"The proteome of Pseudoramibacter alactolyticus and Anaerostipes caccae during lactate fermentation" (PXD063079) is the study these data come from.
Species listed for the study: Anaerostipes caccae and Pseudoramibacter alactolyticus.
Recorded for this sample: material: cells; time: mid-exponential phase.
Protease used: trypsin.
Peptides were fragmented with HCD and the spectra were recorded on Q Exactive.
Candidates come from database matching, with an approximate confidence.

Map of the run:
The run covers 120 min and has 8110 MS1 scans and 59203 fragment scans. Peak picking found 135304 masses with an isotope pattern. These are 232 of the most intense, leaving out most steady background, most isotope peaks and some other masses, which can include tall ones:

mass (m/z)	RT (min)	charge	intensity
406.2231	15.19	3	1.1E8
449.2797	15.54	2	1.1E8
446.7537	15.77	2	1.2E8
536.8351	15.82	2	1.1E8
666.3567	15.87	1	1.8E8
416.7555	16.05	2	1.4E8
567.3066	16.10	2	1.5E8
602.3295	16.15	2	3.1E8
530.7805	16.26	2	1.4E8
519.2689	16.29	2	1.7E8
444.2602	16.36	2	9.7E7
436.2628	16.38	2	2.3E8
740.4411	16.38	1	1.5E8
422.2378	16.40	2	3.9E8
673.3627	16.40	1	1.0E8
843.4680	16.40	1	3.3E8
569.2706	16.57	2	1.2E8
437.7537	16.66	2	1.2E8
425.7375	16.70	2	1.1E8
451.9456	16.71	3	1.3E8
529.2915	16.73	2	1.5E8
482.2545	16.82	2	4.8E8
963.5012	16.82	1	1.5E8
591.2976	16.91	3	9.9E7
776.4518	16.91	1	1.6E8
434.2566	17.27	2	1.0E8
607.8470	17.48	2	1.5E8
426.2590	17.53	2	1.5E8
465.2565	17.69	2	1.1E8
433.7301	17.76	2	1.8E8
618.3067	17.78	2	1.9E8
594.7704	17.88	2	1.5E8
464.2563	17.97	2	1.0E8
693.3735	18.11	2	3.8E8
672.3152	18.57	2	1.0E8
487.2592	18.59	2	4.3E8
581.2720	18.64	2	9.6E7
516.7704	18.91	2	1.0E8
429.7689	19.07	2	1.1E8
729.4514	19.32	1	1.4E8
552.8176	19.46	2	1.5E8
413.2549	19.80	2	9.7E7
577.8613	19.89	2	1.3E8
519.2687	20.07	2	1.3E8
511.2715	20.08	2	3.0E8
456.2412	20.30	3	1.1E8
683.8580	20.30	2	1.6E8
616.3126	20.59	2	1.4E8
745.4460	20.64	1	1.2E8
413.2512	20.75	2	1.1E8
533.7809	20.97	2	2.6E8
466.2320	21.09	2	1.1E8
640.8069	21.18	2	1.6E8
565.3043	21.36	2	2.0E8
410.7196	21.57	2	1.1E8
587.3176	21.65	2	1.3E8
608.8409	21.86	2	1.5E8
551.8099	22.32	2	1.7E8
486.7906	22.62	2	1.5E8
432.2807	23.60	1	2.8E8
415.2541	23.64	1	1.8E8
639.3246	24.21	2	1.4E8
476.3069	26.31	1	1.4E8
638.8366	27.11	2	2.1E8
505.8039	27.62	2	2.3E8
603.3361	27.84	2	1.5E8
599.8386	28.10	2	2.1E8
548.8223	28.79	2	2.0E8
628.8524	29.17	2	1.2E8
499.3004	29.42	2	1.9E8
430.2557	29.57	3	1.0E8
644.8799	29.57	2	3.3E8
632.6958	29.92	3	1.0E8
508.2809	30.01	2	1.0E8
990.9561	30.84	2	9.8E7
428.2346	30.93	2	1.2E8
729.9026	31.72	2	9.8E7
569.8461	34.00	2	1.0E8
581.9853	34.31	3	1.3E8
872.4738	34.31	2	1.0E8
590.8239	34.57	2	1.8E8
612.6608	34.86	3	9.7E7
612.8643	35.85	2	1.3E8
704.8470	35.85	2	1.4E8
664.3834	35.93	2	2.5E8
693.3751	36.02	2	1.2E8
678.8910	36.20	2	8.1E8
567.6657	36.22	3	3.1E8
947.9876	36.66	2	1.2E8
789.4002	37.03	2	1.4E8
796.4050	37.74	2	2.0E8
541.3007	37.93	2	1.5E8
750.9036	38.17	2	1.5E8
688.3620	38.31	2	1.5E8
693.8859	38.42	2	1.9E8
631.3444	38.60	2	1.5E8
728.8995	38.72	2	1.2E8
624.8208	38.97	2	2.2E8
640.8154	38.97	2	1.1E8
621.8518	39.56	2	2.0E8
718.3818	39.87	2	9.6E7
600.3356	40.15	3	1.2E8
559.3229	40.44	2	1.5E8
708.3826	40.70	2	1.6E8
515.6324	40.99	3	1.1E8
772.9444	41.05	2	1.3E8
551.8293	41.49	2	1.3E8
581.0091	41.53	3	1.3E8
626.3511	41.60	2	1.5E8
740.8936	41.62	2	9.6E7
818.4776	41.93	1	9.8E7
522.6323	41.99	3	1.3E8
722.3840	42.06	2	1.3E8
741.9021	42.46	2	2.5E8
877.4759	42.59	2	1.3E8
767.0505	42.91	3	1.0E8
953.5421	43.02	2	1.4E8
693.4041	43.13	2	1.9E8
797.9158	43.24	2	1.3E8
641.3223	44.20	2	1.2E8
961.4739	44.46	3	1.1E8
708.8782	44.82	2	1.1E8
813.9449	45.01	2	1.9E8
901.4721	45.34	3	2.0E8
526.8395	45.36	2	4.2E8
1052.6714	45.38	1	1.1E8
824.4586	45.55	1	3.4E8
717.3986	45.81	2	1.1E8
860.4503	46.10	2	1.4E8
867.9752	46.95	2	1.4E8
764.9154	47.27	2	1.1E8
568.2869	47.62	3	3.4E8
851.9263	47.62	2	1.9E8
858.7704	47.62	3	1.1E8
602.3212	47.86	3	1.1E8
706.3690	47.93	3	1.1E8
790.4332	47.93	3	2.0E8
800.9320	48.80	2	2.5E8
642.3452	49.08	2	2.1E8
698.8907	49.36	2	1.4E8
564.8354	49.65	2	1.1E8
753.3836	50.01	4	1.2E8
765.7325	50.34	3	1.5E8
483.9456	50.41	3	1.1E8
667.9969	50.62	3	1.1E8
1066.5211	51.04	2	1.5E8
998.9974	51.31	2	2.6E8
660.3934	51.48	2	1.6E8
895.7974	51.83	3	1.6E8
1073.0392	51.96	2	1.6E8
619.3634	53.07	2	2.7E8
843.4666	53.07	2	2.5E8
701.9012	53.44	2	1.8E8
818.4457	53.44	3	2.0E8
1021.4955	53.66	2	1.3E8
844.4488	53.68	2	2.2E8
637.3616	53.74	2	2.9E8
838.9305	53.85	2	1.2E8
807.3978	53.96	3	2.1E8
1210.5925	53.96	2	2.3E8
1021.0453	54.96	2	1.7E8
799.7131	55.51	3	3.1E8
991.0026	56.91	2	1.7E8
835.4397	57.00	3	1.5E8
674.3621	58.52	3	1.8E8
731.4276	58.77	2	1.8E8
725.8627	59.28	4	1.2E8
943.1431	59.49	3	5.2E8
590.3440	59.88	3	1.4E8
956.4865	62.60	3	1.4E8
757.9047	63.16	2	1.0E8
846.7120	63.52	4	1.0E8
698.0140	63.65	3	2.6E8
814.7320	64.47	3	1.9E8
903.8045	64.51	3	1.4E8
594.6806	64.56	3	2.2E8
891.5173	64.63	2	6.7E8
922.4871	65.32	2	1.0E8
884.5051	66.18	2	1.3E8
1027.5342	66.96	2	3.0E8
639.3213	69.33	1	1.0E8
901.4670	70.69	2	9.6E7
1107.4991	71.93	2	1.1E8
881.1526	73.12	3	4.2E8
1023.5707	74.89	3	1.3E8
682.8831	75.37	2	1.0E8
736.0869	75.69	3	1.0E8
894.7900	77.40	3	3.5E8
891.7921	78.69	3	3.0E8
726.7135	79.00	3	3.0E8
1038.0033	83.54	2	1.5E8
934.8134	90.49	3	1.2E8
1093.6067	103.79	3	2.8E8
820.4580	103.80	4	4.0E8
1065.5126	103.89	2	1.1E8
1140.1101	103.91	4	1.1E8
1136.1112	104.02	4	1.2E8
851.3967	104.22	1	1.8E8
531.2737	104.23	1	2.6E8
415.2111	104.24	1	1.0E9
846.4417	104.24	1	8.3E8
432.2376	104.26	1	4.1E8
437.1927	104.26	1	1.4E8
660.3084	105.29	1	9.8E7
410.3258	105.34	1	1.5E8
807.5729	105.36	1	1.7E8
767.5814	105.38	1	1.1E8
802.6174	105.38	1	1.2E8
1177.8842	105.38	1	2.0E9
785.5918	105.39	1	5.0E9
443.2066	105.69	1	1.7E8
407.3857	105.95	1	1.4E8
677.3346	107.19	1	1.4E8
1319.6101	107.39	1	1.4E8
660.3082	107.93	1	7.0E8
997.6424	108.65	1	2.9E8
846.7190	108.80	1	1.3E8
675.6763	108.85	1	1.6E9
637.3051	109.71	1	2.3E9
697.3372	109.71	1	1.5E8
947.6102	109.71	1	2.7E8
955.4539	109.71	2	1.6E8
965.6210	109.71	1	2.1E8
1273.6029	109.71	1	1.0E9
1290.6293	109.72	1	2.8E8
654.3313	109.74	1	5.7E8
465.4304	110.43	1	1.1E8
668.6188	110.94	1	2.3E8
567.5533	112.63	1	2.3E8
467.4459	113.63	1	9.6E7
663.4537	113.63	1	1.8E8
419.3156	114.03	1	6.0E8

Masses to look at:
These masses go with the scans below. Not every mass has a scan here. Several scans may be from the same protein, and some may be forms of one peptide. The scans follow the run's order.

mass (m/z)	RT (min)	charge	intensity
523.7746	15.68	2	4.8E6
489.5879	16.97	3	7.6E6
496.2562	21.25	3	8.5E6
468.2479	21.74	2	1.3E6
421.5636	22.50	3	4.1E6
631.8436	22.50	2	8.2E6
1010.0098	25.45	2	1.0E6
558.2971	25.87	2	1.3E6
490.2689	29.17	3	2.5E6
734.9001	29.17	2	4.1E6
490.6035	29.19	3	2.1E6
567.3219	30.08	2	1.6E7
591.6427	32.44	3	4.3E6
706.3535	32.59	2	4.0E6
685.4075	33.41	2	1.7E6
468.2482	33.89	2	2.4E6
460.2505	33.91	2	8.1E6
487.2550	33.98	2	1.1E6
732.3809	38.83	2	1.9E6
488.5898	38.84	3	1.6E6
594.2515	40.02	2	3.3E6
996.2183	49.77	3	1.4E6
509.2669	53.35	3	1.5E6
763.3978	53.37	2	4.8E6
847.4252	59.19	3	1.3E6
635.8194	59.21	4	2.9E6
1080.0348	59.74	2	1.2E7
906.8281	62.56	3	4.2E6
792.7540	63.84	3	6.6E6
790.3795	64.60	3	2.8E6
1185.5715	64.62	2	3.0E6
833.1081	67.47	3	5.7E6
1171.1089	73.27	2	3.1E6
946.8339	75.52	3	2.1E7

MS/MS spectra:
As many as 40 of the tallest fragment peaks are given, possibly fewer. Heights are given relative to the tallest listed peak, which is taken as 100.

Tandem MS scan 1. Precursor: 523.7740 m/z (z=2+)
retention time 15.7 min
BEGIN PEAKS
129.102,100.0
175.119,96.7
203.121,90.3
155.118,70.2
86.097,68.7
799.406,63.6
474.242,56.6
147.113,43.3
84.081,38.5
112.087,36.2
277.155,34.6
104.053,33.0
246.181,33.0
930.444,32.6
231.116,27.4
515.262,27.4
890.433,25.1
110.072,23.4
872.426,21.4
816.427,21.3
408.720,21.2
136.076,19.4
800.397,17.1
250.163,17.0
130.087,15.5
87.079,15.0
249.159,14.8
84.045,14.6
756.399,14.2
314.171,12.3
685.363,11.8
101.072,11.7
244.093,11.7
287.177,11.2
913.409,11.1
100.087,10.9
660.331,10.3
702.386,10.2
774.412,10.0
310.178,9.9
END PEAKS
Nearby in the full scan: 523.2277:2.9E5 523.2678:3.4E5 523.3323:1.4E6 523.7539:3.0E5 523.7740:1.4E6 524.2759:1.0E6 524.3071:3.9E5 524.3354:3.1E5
Ions assigned:
175.119: y1
287.177: y4 2+
702.386: y5
816.427: y6
408.720: y6 2+
474.242: y7 2+
231.116: b2
872.426: b7
685.363: y5-NH3
799.406: y6-NH3
930.444: y7-NH3
203.121: a2
515.262: parent-NH3 2+
244.093: NE internal
84.045: imm E-H2O
86.097: imm L/I
104.053: imm M
112.087: imm R-NH3
Best hit: VMNEELRR (confidence 90%)

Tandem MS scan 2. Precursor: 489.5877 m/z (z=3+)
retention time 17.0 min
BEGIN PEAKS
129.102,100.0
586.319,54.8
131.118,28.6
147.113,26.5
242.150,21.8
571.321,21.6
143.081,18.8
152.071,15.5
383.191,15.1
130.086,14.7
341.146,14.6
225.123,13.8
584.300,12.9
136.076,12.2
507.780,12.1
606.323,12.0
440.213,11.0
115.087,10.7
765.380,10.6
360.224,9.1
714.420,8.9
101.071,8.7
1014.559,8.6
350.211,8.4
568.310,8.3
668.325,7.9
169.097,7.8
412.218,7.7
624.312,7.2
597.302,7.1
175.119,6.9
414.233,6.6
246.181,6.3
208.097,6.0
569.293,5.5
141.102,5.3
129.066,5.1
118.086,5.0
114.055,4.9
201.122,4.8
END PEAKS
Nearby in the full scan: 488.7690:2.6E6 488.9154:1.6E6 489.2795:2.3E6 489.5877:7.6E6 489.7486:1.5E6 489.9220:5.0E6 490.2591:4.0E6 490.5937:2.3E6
Ions assigned: nothing assigned
Best hit: unassigned

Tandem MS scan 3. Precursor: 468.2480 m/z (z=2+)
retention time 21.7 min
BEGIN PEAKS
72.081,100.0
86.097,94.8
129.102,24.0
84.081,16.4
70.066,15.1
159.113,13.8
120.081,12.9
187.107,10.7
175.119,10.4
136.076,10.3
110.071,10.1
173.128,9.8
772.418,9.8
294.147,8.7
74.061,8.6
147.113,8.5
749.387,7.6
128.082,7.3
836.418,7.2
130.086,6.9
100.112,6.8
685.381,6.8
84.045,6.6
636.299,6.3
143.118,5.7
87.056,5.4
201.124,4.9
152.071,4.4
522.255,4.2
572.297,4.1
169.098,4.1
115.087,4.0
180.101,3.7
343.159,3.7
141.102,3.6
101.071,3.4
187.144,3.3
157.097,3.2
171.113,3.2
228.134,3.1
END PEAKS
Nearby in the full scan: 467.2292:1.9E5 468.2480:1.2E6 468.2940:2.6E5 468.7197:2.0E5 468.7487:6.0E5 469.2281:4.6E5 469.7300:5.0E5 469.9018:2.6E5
Ions assigned:
147.113: y1
294.147: y2
522.255: y4
636.299: y5
749.387: y6
836.418: y7
187.107: b2
129.102: y1-H2O
130.086: y1-NH3
772.418: y7-CH4SO
169.098: b2-H2O
159.113: a2
173.128: SL-CO internal
201.124: SL internal
228.134: LN internal
343.159: LND internal
72.081: imm V
84.081: imm K-NH3
86.097: imm L/I
87.056: imm N
Best hit: VSLNDLM[+15.9949]K (confidence 99%)

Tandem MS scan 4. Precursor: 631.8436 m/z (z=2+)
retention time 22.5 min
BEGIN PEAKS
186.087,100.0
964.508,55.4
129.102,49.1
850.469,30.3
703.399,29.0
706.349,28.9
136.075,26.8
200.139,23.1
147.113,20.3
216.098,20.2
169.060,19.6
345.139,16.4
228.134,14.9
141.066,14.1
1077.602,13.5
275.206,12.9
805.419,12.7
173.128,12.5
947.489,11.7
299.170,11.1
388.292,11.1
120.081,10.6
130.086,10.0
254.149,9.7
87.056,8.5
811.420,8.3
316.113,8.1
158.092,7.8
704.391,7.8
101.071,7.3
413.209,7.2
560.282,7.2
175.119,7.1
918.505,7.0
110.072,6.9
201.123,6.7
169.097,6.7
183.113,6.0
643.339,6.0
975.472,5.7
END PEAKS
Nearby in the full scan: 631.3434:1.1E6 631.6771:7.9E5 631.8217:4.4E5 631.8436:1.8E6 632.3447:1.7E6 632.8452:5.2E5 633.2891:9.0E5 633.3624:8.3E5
Ions assigned:
147.113: y1
275.206: y2
388.292: y3
703.399: y6
850.469: y7
964.508: y8
1077.602: y9
186.087: b2
299.170: b3
413.209: b4
560.282: b5
129.102: y1-H2O
130.086: y1-NH3
947.489: y8-NH3
169.060: b2-NH3
158.092: a2
200.139: NI-CO internal
228.134: NI internal
316.113: GEE internal
87.056: imm N
120.081: imm F
Best hit: ANINFGEELKK (confidence 99%)

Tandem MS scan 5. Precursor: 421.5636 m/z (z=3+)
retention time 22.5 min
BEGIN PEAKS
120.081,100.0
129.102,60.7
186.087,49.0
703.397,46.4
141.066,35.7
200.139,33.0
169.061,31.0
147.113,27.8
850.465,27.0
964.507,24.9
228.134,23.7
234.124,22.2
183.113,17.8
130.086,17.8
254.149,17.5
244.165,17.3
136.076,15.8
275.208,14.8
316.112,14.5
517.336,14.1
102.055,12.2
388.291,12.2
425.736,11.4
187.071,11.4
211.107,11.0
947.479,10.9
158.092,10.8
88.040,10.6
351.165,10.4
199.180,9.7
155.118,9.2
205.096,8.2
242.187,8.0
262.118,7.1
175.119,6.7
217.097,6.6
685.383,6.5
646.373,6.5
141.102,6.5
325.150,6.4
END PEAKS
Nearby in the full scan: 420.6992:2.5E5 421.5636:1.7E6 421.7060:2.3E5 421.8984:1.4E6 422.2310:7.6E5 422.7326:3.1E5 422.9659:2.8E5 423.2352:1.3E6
The same neutral mass as scan 4, in a different charge state and at about the same time. Recurring here: scan 4's b2, y1, y2, y3, y6, y7 and y8.
Ions assigned:
147.113: y1
275.208: y2
388.291: y3
517.336: y4
646.373: y5
703.397: y6
850.465: y7
425.736: y7 2+
964.507: y8
186.087: b2
129.102: y1-H2O
130.086: y1-NH3
685.383: y6-H2O
947.479: y8-NH3
169.061: b2-NH3
158.092: a2
187.071: GE internal
200.139: NI-CO internal
205.096: FG internal
228.134: NI internal
234.124: NF-CO internal
242.187: LK internal
262.118: NF internal
316.112: GEE internal
102.055: imm E
120.081: imm F
Best hit: ANINFGEELKK (confidence 99%)

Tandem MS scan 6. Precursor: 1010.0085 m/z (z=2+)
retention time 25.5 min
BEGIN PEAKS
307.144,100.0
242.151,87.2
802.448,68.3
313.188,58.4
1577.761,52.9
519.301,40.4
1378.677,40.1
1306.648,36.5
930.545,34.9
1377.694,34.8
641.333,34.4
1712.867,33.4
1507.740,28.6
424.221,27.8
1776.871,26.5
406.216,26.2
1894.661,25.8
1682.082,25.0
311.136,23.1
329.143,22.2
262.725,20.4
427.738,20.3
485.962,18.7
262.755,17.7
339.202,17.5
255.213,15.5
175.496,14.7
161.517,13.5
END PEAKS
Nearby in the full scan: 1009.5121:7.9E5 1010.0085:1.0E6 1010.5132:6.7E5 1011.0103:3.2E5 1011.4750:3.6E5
Ions assigned:
307.144: y2
406.216: y3
519.301: y4
802.448: y7
930.545: y8
1306.648: y11
1377.694: y12
1577.761: y14
1776.871: y16
242.151: b3
313.188: b4
641.333: b7
424.221: b5-NH3
Best hit: GALAQAEAC[+57.0215]TDKPSVLVC[+57.0215]K with an M+1 precursor (confidence 99%)

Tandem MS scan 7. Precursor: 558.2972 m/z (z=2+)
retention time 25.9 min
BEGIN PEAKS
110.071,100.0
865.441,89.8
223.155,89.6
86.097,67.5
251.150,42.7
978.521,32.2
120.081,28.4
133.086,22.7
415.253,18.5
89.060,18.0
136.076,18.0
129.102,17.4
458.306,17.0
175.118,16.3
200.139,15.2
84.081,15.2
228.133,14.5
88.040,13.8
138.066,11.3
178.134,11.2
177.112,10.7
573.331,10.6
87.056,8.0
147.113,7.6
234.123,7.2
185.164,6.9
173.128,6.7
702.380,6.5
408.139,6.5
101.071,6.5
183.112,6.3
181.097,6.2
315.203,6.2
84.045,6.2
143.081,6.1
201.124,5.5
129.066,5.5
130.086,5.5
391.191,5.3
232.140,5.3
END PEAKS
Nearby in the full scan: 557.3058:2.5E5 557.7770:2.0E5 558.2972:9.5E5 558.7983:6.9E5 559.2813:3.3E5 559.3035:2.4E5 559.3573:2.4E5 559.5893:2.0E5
Ions assigned:
175.118: y1
232.140: y2
458.306: y4
573.331: y5
702.380: y6
865.441: y7
978.521: y8
251.150: b2
223.155: a2
408.139: YED internal
84.045: imm E-H2O
86.097: imm L/I
88.040: imm D
110.071: imm H
136.076: imm Y
Best hit: HIYEDLLGR (confidence 99%)

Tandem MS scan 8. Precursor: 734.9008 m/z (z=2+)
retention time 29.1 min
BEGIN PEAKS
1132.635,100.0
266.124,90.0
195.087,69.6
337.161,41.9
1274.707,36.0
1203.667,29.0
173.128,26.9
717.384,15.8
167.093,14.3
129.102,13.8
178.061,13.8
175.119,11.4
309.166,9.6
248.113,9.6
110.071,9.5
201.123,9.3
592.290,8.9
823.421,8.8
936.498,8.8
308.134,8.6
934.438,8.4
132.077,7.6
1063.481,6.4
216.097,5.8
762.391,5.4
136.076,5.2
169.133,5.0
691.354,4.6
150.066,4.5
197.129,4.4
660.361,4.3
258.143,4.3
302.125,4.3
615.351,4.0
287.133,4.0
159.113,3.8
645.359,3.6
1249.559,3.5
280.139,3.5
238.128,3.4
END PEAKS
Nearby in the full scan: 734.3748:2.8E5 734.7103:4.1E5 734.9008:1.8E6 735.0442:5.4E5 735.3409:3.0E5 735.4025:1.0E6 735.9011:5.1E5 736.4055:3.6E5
Ions assigned:
175.119: y1
660.361: y6
823.421: y7
1132.635: y10
1203.667: y11
1274.707: y12
195.087: b2
266.124: b3
337.161: b4
287.133: y2-NH3
248.113: b3-H2O
167.093: a2
238.128: a3
309.166: a4
169.133: PV-CO internal
197.129: PV internal
280.139: HAA internal
645.359: PVLYAT internal
110.071: imm H
136.076: imm Y
Best hit: GHAAPVLYATLAER (confidence 99%)

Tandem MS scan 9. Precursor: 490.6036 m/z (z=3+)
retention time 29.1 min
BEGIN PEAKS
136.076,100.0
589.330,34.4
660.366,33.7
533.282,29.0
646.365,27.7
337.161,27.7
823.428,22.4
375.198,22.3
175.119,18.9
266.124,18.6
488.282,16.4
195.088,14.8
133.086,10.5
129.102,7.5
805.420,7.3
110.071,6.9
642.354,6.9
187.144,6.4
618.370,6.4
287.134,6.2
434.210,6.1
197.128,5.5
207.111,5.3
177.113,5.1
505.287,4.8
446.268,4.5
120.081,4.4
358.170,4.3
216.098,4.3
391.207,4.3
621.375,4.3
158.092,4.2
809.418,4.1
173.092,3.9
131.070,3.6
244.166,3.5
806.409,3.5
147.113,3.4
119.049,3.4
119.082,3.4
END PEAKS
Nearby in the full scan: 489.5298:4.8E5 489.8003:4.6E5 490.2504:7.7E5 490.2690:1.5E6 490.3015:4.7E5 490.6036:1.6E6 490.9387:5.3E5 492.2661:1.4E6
Ions assigned:
175.119: y1
375.198: y3
488.282: y4
589.330: y5
660.366: y6
823.428: y7
195.088: b2
266.124: b3
337.161: b4
434.210: b5
533.282: b6
646.365: b7
158.092: y1-NH3
287.134: y2-NH3
358.170: y3-NH3
642.354: y6-H2O
805.420: y7-H2O
806.409: y7-NH3
505.287: a6
618.370: a7
173.092: AT internal
197.128: PV internal
110.071: imm H
136.076: imm Y
Best hit: GHAAPVLYATLAER with an M+1 precursor (confidence 99%)

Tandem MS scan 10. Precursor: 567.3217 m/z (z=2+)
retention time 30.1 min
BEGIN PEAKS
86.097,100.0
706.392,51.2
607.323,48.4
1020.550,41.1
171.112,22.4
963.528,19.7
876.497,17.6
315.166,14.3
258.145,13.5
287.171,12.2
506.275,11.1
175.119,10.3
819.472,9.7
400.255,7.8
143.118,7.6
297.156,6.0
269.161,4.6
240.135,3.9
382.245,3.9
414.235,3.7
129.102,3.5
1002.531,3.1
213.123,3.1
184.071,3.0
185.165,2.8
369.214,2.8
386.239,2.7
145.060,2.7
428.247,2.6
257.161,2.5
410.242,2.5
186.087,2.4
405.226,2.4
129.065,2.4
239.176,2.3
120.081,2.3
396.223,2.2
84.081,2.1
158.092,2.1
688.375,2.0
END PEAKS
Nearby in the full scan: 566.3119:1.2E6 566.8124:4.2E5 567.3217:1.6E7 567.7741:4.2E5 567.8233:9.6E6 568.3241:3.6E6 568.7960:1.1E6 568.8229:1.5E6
Ions assigned:
175.119: y1
405.226: y3
506.275: y4
607.323: y5
706.392: y6
819.472: y7
410.242: y7 2+
876.497: y8
963.528: y9
1020.550: y10
171.112: b2
258.145: b3
315.166: b4
428.247: b5
158.092: y1-NH3
257.161: y2-NH3
688.375: y6-H2O
1002.531: y10-H2O
240.135: b3-H2O
297.156: b4-H2O
143.118: a2
287.171: a4
400.255: a5
145.060: GS internal
86.097: imm L/I
Best hit: IGSGLVTTMVR (confidence 99%)

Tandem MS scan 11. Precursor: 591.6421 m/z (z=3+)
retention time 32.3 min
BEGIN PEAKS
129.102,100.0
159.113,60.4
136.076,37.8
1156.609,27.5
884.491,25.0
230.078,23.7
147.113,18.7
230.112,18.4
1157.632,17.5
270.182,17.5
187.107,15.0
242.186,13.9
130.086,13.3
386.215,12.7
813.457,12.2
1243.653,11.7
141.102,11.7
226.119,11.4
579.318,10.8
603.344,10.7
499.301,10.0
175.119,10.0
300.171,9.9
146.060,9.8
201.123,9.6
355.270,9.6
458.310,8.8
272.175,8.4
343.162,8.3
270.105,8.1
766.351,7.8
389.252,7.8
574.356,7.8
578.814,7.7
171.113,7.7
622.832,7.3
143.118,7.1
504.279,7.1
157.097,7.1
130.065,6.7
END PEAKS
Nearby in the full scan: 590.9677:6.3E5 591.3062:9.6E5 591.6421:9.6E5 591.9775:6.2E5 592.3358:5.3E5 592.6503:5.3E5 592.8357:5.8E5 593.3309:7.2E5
Ions assigned:
147.113: y1
574.356: y5
578.814: y10 2+
1243.653: y11
187.107: b2
129.102: y1-H2O
130.086: y1-NH3
159.113: a2
343.162: DNL internal
579.318: y10 2+ isotope
Best hit: SVDNLSPEDLQALKDK with an M+1 precursor (confidence 90%)

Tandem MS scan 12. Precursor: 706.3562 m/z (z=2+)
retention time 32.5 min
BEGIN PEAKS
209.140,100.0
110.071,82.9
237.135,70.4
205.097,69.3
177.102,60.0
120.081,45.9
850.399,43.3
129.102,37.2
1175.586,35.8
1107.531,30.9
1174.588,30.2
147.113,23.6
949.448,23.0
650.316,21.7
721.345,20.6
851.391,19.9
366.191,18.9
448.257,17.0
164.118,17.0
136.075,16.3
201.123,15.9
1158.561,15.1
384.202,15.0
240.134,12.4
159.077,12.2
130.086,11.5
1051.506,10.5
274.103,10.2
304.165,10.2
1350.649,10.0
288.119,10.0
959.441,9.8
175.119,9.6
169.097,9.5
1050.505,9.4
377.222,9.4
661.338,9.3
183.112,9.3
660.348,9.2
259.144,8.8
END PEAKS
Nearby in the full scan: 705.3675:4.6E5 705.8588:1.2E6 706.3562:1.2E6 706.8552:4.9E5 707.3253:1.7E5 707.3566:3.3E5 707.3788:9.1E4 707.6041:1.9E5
Ions assigned:
147.113: y1
377.222: y3
448.257: y4
650.316: y6
721.345: y7
850.399: y8
949.448: y9
1050.505: y10
1107.531: y11
205.097: b2
304.165: b3
129.102: y1-H2O
130.086: y1-NH3
177.102: a2
274.103: ASD internal
288.119: EAS internal
120.081: imm F
1051.506: y10 isotope
Best hit: GFVGTVEASDAMVK with an M+1 precursor (confidence 99%)

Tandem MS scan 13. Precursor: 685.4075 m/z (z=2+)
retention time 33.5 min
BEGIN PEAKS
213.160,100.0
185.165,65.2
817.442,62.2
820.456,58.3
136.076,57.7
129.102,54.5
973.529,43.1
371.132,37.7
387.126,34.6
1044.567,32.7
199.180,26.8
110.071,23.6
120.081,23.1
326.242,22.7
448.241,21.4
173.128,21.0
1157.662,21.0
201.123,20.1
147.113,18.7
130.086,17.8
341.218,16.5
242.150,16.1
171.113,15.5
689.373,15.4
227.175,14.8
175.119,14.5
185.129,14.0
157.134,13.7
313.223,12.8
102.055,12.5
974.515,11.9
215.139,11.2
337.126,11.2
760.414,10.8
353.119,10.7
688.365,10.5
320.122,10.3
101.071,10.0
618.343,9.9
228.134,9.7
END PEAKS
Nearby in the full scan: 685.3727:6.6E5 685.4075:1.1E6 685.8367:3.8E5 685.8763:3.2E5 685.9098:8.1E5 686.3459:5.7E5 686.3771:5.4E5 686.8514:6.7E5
Ions assigned:
147.113: y1
448.241: y4
618.343: y6
689.373: y7
760.414: y8
817.442: y9
973.529: y11
1044.567: y12
1157.662: y13
213.160: b2
326.242: b3
129.102: y1-H2O
130.086: y1-NH3
185.165: a2
157.134: LA-CO internal
171.113: AV internal
173.128: VT-CO internal
185.129: LA internal
201.123: VT internal
228.134: AGV internal
242.150: LAG internal
341.218: VLAG internal
102.055: imm E
Best hit: IVLAGVGAAAVTAEK (confidence 99%)

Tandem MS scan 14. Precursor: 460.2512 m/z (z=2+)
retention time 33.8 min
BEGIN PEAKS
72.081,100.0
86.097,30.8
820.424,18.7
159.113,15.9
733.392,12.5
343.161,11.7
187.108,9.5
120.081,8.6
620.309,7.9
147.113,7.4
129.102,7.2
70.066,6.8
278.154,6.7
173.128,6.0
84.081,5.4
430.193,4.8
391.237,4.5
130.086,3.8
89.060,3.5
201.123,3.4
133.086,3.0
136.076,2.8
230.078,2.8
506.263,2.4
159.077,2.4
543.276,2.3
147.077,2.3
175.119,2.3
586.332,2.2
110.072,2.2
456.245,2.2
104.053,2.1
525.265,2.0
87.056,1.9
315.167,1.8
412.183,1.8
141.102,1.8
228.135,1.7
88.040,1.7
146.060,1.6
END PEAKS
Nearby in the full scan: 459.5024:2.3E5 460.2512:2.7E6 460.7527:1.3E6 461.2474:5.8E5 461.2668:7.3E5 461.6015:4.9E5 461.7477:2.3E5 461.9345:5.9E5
Compared with scan 3, this peptide measures about 15.99 Da lighter. Recurring here: that scan's b2 and y1. Moved by the same mass: that scan's y2 to 278.154, y4 to 506.263, y5 to 620.309, y6 to 733.392, y7 to 820.424.
Ions assigned:
147.113: y1
278.154: y2
391.237: y3
506.263: y4
620.309: y5
733.392: y6
820.424: y7
187.108: b2
129.102: y1-H2O
130.086: y1-NH3
159.113: a2
173.128: SL-CO internal
201.123: SL internal
228.135: LN internal
230.078: ND internal
315.167: SLN internal
343.161: LND internal
430.193: SLND internal
456.245: LNDL internal
72.081: imm V
84.081: imm K-NH3
86.097: imm L/I
87.056: imm N
88.040: imm D
104.053: imm M
Best hit: VSLNDLMK (confidence 99%)

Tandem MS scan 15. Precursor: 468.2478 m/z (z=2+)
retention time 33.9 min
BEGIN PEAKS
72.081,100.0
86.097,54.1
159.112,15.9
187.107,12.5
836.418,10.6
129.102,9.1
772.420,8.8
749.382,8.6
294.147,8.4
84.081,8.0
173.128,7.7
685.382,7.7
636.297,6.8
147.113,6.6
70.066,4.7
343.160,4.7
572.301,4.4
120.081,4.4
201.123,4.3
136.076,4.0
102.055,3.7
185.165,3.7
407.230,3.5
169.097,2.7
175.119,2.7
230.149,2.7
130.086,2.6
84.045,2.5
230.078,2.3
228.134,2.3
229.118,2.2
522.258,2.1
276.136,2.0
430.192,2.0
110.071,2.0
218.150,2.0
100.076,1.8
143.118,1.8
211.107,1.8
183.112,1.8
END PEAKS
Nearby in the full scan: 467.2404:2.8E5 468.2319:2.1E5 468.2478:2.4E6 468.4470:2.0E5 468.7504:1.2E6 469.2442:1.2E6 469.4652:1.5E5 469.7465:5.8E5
Same precursor as scan 3, but 12 min later. Recurring here: scan 3's b2, y1, y2, y4, y5, y6 and y7.
Ions assigned:
147.113: y1
294.147: y2
407.230: y3
522.258: y4
636.297: y5
749.382: y6
836.418: y7
187.107: b2
129.102: y1-H2O
130.086: y1-NH3
230.149: y2-CH4SO
276.136: y2-H2O
572.301: y5-CH4SO
685.382: y6-CH4SO
772.420: y7-CH4SO
169.097: b2-H2O
159.112: a2
173.128: SL-CO internal
183.112: SL-H2O internal
201.123: SL internal
228.134: LN internal
229.118: DL internal
230.078: ND internal
343.160: LND internal
430.192: SLND internal
72.081: imm V
84.081: imm K-NH3
86.097: imm L/I
Best hit: VSLNDLM[+15.9949]K (confidence 99%)

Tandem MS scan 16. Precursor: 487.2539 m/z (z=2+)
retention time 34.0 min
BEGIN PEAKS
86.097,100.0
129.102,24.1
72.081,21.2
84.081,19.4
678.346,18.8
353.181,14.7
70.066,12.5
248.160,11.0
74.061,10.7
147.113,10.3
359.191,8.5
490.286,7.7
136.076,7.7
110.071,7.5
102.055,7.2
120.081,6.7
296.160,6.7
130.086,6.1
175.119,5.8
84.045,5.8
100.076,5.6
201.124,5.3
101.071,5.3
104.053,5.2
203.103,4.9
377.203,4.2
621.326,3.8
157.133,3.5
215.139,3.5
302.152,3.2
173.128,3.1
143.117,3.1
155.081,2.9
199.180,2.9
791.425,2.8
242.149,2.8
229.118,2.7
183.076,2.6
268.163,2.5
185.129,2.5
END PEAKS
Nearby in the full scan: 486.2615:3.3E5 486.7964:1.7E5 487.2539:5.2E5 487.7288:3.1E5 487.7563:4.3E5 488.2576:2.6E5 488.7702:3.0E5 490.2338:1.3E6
Ions assigned:
147.113: y1
248.160: y2
377.203: y3
490.286: y4
621.326: y5
678.346: y6
791.425: y7
183.076: b2
296.160: b3
353.181: b4
129.102: y1-H2O
130.086: y1-NH3
359.191: y3-H2O
84.045: a1
155.081: a2
268.163: a3
157.133: AL-CO internal
185.129: AL internal
242.149: ALG internal
302.152: LGM internal
74.061: imm T
84.081: imm K-NH3
86.097: imm L/I
101.071: imm Q
102.055: imm E
104.053: imm M
Best hit: [-17.0265]-QALGMIETK (confidence 99%)

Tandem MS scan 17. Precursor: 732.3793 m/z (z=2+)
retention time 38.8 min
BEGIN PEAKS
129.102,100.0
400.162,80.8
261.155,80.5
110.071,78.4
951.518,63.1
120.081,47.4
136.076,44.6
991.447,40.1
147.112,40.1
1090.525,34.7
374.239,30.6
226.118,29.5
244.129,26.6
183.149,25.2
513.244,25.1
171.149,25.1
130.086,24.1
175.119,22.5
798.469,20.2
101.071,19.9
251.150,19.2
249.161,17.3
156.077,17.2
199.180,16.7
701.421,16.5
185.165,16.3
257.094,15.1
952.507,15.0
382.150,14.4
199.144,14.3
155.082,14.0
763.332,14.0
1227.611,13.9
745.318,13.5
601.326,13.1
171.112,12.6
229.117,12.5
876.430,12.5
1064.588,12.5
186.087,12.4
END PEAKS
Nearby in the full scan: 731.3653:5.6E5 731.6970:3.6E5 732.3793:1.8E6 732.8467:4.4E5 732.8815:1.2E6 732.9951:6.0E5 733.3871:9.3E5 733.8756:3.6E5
Ions assigned:
147.112: y1
261.155: y2
374.239: y3
701.421: y6
951.518: y8
1064.588: y9
601.326: y10 2+
400.162: b3
513.244: b4
763.332: b6
876.430: b7
991.447: b8
1090.525: b9
129.102: y1-H2O
130.086: y1-NH3
244.129: y2-NH3
382.150: b3-H2O
745.318: b6-H2O
229.117: LD internal
251.150: HL internal
110.071: imm H
120.081: imm F
136.076: imm Y
Best hit: FDHLSYLDVINK (confidence 99%)

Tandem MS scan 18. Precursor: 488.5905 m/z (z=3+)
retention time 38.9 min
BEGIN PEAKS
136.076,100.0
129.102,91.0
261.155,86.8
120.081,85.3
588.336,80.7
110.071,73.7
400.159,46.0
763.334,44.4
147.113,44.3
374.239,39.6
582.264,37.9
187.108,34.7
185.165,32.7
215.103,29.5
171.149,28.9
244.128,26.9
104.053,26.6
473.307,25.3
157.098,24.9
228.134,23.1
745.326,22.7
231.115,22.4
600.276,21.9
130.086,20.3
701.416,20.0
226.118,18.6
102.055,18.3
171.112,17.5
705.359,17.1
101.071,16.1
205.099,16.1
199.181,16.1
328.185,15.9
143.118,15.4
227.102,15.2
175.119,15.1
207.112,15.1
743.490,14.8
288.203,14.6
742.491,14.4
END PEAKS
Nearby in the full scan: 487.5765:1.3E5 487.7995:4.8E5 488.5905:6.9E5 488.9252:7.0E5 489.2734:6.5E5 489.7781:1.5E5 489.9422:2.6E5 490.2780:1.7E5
The same neutral mass as scan 17, at another charge and at about the same time. The peaks in common include that scan's b3, b6, y1, y2, y3 and y6.
Ions assigned:
147.113: y1
261.155: y2
374.239: y3
473.307: y4
588.336: y5
701.416: y6
400.159: b3
600.276: b5
763.334: b6
129.102: y1-H2O
130.086: y1-NH3
244.128: y2-NH3
582.264: b5-H2O
745.326: b6-H2O
187.108: DV-CO internal
215.103: DV internal
228.134: IN internal
328.185: LDV internal
110.071: imm H
120.081: imm F
136.076: imm Y
Best hit: FDHLSYLDVINK (confidence 99%)

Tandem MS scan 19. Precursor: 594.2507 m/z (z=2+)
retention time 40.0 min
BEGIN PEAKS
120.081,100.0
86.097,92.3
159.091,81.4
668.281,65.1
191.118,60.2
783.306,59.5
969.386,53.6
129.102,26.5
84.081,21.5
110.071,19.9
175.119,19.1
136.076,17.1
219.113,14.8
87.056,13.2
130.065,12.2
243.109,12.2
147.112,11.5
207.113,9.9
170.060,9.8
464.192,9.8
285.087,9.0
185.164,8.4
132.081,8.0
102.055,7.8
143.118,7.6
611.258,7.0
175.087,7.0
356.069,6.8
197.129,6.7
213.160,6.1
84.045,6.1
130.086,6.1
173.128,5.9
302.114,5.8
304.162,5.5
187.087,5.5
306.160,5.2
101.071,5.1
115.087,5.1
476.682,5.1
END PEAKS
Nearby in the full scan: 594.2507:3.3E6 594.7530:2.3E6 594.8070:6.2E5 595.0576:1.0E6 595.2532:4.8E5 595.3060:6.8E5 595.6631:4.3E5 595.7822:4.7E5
Ions assigned:
175.119: y1
304.162: y2
464.192: y3
611.258: y4
668.281: y5
783.306: y6
969.386: y7
219.113: b2
476.682: y7-NH3 2+
191.118: a2
302.114: WD internal
84.045: imm E-H2O
102.055: imm E
120.081: imm F
159.091: imm W
Best hit: AFWDGFC[+57.0215]ER (confidence 99%)

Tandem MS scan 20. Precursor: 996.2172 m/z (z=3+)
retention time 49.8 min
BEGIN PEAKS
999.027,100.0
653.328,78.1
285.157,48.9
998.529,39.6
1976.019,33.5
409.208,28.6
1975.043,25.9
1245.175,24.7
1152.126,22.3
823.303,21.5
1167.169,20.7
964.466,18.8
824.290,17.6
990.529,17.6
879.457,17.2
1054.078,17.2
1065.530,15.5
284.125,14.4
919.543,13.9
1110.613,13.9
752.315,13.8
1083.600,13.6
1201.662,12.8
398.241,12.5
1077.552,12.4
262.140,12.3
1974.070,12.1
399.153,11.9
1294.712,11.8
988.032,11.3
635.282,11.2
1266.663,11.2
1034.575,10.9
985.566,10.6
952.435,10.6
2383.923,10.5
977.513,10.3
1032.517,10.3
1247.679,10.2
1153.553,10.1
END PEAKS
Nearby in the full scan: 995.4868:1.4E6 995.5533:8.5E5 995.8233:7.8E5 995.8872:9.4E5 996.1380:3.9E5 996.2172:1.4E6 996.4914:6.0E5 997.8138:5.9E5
Ions assigned:
262.140: y2
409.208: y3
653.328: y5
977.513: y16 2+
1083.600: y18 2+
1152.126: y19 2+
1201.662: y20 2+
1245.175: y21 2+
1294.712: y22 2+
285.157: b3
398.241: b4
919.543: b9
1054.078: b19 2+
1110.613: b20 2+
1167.169: b21 2+
990.529: y8-H2O
Best hit: VGQIVSVHVIPRPHTEVEQ[+0.9840]ILPFFDK with an M+1 precursor (confidence 90%)

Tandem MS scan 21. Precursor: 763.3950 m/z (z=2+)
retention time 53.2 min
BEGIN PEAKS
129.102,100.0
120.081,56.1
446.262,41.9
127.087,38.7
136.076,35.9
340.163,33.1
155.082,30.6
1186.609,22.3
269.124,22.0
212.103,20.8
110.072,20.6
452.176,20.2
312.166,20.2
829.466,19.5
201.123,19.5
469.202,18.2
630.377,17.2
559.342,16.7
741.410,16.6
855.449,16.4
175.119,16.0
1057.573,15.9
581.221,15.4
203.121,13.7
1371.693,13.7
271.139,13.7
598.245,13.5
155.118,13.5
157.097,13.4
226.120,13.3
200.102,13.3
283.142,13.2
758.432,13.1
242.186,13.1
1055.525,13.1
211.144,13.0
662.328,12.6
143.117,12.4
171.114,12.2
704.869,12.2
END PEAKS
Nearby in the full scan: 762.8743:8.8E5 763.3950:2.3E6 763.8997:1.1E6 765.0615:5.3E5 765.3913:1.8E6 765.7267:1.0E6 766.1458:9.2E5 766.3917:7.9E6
Ions assigned:
446.262: y4
559.342: y5
630.377: y6
758.432: y7
829.466: y8
1057.573: y10
1186.609: y11
1371.693: y13
155.082: b2
269.124: b3
340.163: b4
469.202: b5
598.245: b6
662.328: b13 2+
741.410: y7-NH3
452.176: b5-NH3
581.221: b6-NH3
127.087: a2
312.166: a4
143.117: VA-CO internal
171.114: VA internal
200.102: AQ internal
212.103: PN internal
242.186: LK internal
271.139: AQA internal
Best hit: GPNAEEVAQALKDLA (confidence 99%)

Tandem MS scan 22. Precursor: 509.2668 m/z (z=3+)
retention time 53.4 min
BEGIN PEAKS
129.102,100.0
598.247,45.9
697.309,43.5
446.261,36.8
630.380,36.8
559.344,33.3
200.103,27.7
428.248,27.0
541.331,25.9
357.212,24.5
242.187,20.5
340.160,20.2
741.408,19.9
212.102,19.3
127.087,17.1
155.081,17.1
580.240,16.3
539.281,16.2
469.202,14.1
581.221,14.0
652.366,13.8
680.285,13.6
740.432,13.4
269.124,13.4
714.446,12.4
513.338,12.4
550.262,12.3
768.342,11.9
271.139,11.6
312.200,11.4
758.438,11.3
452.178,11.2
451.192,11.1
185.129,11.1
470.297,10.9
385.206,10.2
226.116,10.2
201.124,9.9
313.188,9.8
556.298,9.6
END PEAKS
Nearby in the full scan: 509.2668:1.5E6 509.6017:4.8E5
The same neutral mass as scan 21, in a different charge state and at about the same time. Shared peaks include that scan's b3, b4, b5, b6, y4, y5, y6 and y7.
Ions assigned:
446.261: y4
559.344: y5
630.380: y6
758.438: y7
155.081: b2
269.124: b3
340.160: b4
469.202: b5
598.247: b6
697.309: b7
768.342: b8
185.129: y2-H2O
428.248: y4-H2O
541.331: y5-H2O
740.432: y7-H2O
741.408: y7-NH3
451.192: b5-H2O
452.178: b5-NH3
580.240: b6-H2O
581.221: b6-NH3
680.285: b7-NH3
127.087: a2
200.103: AQ internal
212.102: PN internal
242.187: LK internal
271.139: AQA internal
313.188: QAL internal
357.212: LKD internal
470.297: LKDL internal
Best hit: GPNAEEVAQALKDLA (confidence 99%)

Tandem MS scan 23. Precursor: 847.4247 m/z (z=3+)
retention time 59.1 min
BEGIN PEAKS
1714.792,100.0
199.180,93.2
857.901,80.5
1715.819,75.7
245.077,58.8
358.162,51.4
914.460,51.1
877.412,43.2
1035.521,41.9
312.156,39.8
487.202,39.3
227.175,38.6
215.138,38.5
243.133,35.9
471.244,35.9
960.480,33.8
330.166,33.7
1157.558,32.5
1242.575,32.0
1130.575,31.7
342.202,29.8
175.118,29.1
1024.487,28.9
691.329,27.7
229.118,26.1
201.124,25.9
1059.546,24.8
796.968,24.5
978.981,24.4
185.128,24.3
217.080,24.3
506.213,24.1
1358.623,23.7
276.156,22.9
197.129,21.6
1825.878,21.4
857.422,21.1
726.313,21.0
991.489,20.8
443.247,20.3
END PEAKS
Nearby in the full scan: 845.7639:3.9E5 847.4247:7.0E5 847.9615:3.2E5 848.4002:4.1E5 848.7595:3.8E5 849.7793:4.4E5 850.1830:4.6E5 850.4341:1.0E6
Ions assigned:
276.156: y2
506.213: y4
691.329: y6
877.412: y7
1242.575: y10
1714.792: y14
857.901: y14 2+
914.460: y15 2+
978.981: y16 2+
1035.521: y17 2+
1157.558: y19 2+
227.175: b2
342.202: b3
471.244: b4
199.180: a2
201.124: LD-CO internal
215.138: EL-CO internal
229.118: LD internal
243.133: EL internal
245.077: DE internal
358.162: LDE internal
487.202: DELE internal
Best hit: LLDELEIPFIDHDIWGKDDEK (confidence 99%)

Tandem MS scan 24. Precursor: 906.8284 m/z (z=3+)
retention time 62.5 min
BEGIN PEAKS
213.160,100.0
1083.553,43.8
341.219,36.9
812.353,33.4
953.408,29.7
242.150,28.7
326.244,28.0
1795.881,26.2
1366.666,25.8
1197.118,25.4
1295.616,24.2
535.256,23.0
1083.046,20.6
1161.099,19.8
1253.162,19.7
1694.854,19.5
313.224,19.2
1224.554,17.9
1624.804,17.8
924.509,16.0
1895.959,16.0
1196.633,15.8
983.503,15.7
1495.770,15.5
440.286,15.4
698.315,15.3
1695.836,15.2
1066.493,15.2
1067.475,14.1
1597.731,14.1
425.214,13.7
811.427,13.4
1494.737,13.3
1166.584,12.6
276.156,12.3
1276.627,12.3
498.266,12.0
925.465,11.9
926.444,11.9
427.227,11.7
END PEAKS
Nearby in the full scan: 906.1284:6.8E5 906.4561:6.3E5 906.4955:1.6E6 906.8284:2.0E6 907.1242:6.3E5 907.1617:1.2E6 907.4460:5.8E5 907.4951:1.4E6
Ions assigned:
276.156: y2
535.256: y4
698.315: y5
812.353: y6
1166.584: y9
1295.616: y10
1366.666: y11
1494.737: y12
1694.854: y14
1795.881: y15
983.503: y17 2+
1083.046: y20 2+
1161.099: y22 2+
1196.633: y23 2+
1253.162: y24 2+
213.160: b2
326.244: b3
242.150: QL internal
341.219: LIN internal
1083.553: y20 2+ isotope
Best hit: IVLAGVGAAAVTAEKAEQLINYC[+57.0215]VEK with an M+1 precursor (confidence 99%)

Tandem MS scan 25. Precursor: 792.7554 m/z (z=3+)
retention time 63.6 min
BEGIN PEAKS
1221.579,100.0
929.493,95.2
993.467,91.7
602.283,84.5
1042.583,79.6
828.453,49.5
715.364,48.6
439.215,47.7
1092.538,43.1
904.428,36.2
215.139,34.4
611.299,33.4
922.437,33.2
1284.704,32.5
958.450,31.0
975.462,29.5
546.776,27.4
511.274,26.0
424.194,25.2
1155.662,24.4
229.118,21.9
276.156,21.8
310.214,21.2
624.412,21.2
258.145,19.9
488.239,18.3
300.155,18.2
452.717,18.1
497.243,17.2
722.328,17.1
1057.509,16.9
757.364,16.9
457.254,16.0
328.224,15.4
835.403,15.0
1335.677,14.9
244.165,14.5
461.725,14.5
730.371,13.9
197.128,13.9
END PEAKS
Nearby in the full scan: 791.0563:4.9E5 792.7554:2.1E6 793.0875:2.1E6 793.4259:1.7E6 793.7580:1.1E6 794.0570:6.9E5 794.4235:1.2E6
Ions assigned:
276.156: y2
439.215: y3
602.283: y4
715.364: y5
828.453: y6
929.493: y7
1042.583: y8
1155.662: y9
1284.704: y10
424.194: b5
722.328: b9
835.403: b10
922.437: b11
461.725: b11 2+
993.467: b12
497.243: b12 2+
1092.538: b13
546.776: b13 2+
1221.579: b14
611.299: b14 2+
258.145: y2-H2O
904.428: b11-H2O
452.717: b11-H2O 2+
975.462: b12-H2O
488.239: b12-H2O 2+
197.128: LT-H2O internal
215.139: LT internal
229.118: VE internal
300.155: AVE internal
310.214: ILT-H2O internal
328.224: ILT internal
Best hit: AASGHPGGSLSAVEILTLLYYEK (confidence 99%)

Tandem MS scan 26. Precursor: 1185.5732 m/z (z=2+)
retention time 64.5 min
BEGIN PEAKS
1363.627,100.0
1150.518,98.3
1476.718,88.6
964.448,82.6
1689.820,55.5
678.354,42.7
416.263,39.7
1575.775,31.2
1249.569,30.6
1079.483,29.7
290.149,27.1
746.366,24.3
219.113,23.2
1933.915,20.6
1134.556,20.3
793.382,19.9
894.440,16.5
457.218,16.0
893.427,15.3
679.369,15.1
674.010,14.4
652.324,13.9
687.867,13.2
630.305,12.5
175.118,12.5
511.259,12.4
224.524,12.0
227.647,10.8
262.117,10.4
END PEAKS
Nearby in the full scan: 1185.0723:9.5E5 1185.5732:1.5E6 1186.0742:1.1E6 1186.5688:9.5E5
Ions assigned:
175.118: y1
416.263: y3
678.354: y5
793.382: y6
964.448: y8
1079.483: y9
1150.518: y10
1249.569: y11
1363.627: y12
1476.718: y13
1575.775: y14
1689.820: y15
219.113: b2
290.149: b3
893.427: b8
457.218: GWNV internal
Best hit: FAAFGWNVINVADGNDFDQLR with an M+1 precursor (confidence 99%)

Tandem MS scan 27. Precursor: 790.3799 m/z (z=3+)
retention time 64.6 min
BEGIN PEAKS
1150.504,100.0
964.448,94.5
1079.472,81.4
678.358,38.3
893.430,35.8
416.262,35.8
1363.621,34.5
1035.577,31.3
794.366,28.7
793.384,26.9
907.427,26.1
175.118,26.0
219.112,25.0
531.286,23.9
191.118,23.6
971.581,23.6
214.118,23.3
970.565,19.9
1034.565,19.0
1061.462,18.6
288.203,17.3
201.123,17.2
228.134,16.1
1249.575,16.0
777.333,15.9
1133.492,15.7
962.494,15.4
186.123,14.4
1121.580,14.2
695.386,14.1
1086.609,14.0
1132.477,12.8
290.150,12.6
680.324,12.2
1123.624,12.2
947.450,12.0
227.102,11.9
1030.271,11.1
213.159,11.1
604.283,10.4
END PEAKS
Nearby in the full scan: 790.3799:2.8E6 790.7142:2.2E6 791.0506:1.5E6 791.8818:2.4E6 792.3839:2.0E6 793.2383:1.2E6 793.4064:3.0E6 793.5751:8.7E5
Ions assigned:
175.118: y1
288.203: y2
416.262: y3
531.286: y4
678.358: y5
793.384: y6
907.427: y7
964.448: y8
1079.472: y9
1150.504: y10
1249.575: y11
1363.621: y12
219.112: b2
290.150: b3
680.324: b6
794.366: b7
893.430: b8
1061.462: y9-H2O
1133.492: y10-NH3
777.333: b7-NH3
191.118: a2
186.123: NV-CO internal
213.159: VI internal
214.118: NV internal
228.134: IN internal
Best hit: FAAFGWNVINVADGNDFDQLR (confidence 99%)

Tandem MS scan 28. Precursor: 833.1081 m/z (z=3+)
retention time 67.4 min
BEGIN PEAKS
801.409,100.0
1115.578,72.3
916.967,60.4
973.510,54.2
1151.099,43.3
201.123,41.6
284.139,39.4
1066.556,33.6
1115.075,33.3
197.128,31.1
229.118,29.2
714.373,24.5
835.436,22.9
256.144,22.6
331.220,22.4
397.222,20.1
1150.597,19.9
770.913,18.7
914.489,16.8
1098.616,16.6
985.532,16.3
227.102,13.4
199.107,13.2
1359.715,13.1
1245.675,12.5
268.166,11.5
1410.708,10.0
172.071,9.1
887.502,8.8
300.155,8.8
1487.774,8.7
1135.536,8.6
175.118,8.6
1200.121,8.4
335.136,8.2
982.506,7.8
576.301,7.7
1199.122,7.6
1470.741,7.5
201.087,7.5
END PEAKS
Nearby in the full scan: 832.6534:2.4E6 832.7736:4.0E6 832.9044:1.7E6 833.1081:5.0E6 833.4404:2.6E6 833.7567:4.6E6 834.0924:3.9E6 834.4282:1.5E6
Ions assigned:
175.118: y1
331.220: y2
887.502: y8
714.373: y12 2+
770.913: y13 2+
835.436: y14 2+
916.967: y15 2+
973.510: y16 2+
1066.556: y17 2+
1115.075: y18 2+
1150.597: y19 2+
1199.122: y20 2+
197.128: b2
268.166: b3
1410.708: y12-NH3
300.155: EGI internal
397.222: PWL internal
1115.578: y18 2+ isotope
1151.099: y19 2+ isotope
Best hit: VPAPWLYELPQWEGILSADRR with an M+1 precursor (confidence 99%)

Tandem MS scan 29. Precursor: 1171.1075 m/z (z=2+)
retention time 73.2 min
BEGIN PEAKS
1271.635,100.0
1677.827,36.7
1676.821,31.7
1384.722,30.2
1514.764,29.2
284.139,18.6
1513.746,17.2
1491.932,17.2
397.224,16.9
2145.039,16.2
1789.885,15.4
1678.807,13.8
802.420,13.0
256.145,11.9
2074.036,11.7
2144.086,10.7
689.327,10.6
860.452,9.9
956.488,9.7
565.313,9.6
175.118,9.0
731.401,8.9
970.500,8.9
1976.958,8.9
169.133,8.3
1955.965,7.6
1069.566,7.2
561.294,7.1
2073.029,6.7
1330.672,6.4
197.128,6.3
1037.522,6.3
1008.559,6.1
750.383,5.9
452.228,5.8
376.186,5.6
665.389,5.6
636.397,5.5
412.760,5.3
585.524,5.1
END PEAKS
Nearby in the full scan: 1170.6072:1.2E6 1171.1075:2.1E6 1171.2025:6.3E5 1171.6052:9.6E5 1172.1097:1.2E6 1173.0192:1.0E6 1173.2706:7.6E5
Ions assigned:
175.118: y1
561.294: y5
731.401: y7
860.452: y8
1271.635: y11
1384.722: y12
1513.746: y13
1676.821: y14
1789.885: y15
2073.029: y17
2144.086: y18
197.128: b2
956.488: b8
1069.566: b9
169.133: a2
256.145: PW-CO internal
284.139: PW internal
397.224: PWL internal
452.228: PAPW internal
565.313: PAPWL internal
689.327: PWLYE internal
1677.827: y14 isotope
2074.036: y17 isotope
Best hit: VPAPWLYELPQWEGILSADR with an M+1 precursor (confidence 99%)

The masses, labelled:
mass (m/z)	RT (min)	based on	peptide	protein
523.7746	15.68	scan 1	VMNEELRR	Poly(Hydroxyalkanoate) granule-associated protein (E6MIP2)
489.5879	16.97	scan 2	no label	-
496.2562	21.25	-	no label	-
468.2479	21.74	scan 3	VSLNDLM[+15.9949]K	Poly(Hydroxyalkanoate) granule-associated protein (E6MIP2)
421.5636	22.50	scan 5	ANINFGEELKK	Poly(Hydroxyalkanoate) granule-associated protein (E6MIP2)
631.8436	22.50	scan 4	ANINFGEELKK	Poly(Hydroxyalkanoate) granule-associated protein (E6MIP2)
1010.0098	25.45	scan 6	GALAQAEAC[+57.0215]TDKPSVLVC[+57.0215]K with an M+1 precursor	Transketolase, thiamine diphosphate binding domain protein (E6MH38)
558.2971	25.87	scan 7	HIYEDLLGR	SEC-C domain-containing protein (E6MI56)
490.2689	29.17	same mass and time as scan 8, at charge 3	GHAAPVLYATLAER	Transketolase, thiamine diphosphate binding domain protein (E6MH38)
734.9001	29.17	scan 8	GHAAPVLYATLAER	Transketolase, thiamine diphosphate binding domain protein (E6MH38)
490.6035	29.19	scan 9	GHAAPVLYATLAER with an M+1 precursor	Transketolase, thiamine diphosphate binding domain protein (E6MH38)
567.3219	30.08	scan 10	IGSGLVTTMVR	BMC domain protein (E6MI96)
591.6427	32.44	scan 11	SVDNLSPEDLQALKDK with an M+1 precursor	Poly(Hydroxyalkanoate) granule-associated protein (E6MIP2)
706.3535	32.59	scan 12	GFVGTVEASDAMVK with an M+1 precursor	a variant or close relative of BMC domain protein (E6MI96)
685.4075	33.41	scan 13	IVLAGVGAAAVTAEK	Poly(Hydroxyalkanoate) granule-associated protein (E6MIP2)
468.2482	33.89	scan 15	VSLNDLM[+15.9949]K	Poly(Hydroxyalkanoate) granule-associated protein (E6MIP2)
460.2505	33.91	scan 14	VSLNDLMK	Poly(Hydroxyalkanoate) granule-associated protein (E6MIP2)
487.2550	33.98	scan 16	[-17.0265]-QALGMIETK	a variant or close relative of BMC domain protein (E6MI96)
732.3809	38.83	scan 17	FDHLSYLDVINK	pyrH
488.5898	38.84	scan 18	FDHLSYLDVINK	pyrH
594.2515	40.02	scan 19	AFWDGFC[+57.0215]ER	SEC-C domain-containing protein (E6MI56)
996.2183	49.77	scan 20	VGQIVSVHVIPRPHTEVEQ[+0.9840]ILPFFDK with an M+1 precursor	BMC domain protein (E6MI96)
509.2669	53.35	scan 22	GPNAEEVAQALKDLA	Transketolase, thiamine diphosphate binding domain protein (E6MH38)
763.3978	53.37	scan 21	GPNAEEVAQALKDLA	Transketolase, thiamine diphosphate binding domain protein (E6MH38)
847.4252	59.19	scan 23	LLDELEIPFIDHDIWGKDDEK	Glutaredoxin (E6MFU7)
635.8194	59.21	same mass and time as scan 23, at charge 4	LLDELEIPFIDHDIWGKDDEK	Glutaredoxin (E6MFU7)
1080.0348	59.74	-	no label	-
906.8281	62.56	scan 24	IVLAGVGAAAVTAEKAEQLINYC[+57.0215]VEK with an M+1 precursor	Poly(Hydroxyalkanoate) granule-associated protein (E6MIP2)
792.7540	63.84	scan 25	AASGHPGGSLSAVEILTLLYYEK	Transketolase, thiamine diphosphate binding domain protein (E6MH38)
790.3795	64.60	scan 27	FAAFGWNVINVADGNDFDQLR	Transketolase, thiamine diphosphate binding domain protein (E6MH38)
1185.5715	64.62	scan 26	FAAFGWNVINVADGNDFDQLR with an M+1 precursor	Transketolase, thiamine diphosphate binding domain protein (E6MH38)
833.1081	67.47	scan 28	VPAPWLYELPQWEGILSADRR with an M+1 precursor	SEC-C domain-containing protein (E6MI56)
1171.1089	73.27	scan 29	VPAPWLYELPQWEGILSADR with an M+1 precursor	SEC-C domain-containing protein (E6MI56)
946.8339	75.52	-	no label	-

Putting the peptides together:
- Scans 1, 3, 4, 5, 11, 13, 14, 15 and 24: 6 peptides of Poly(Hydroxyalkanoate) granule-associated protein (HMP0721_1877, E6MIP2). These scans cover residues 2-38, 48-55 and 79-102 of its 122 residues.
- Scans 6, 8, 9, 21, 22, 25, 26 and 27: 5 peptides of Transketolase, thiamine diphosphate binding domain protein (HMP0721_1323, E6MH38). These scans cover residues 34-56, 77-90, 207-246 and 266-280 of its 280 residues.
- Scans 7, 19, 28 and 29: 4 peptides of SEC-C domain-containing protein (HMP0721_1589, E6MI56). These scans cover residues 23-31, 34-42 and 108-128 of its 168 residues.
- Scans 10, 12, 16 and 20: 4 peptides of BMC domain protein (HMP0721_1629, E6MI96) or of its close relatives.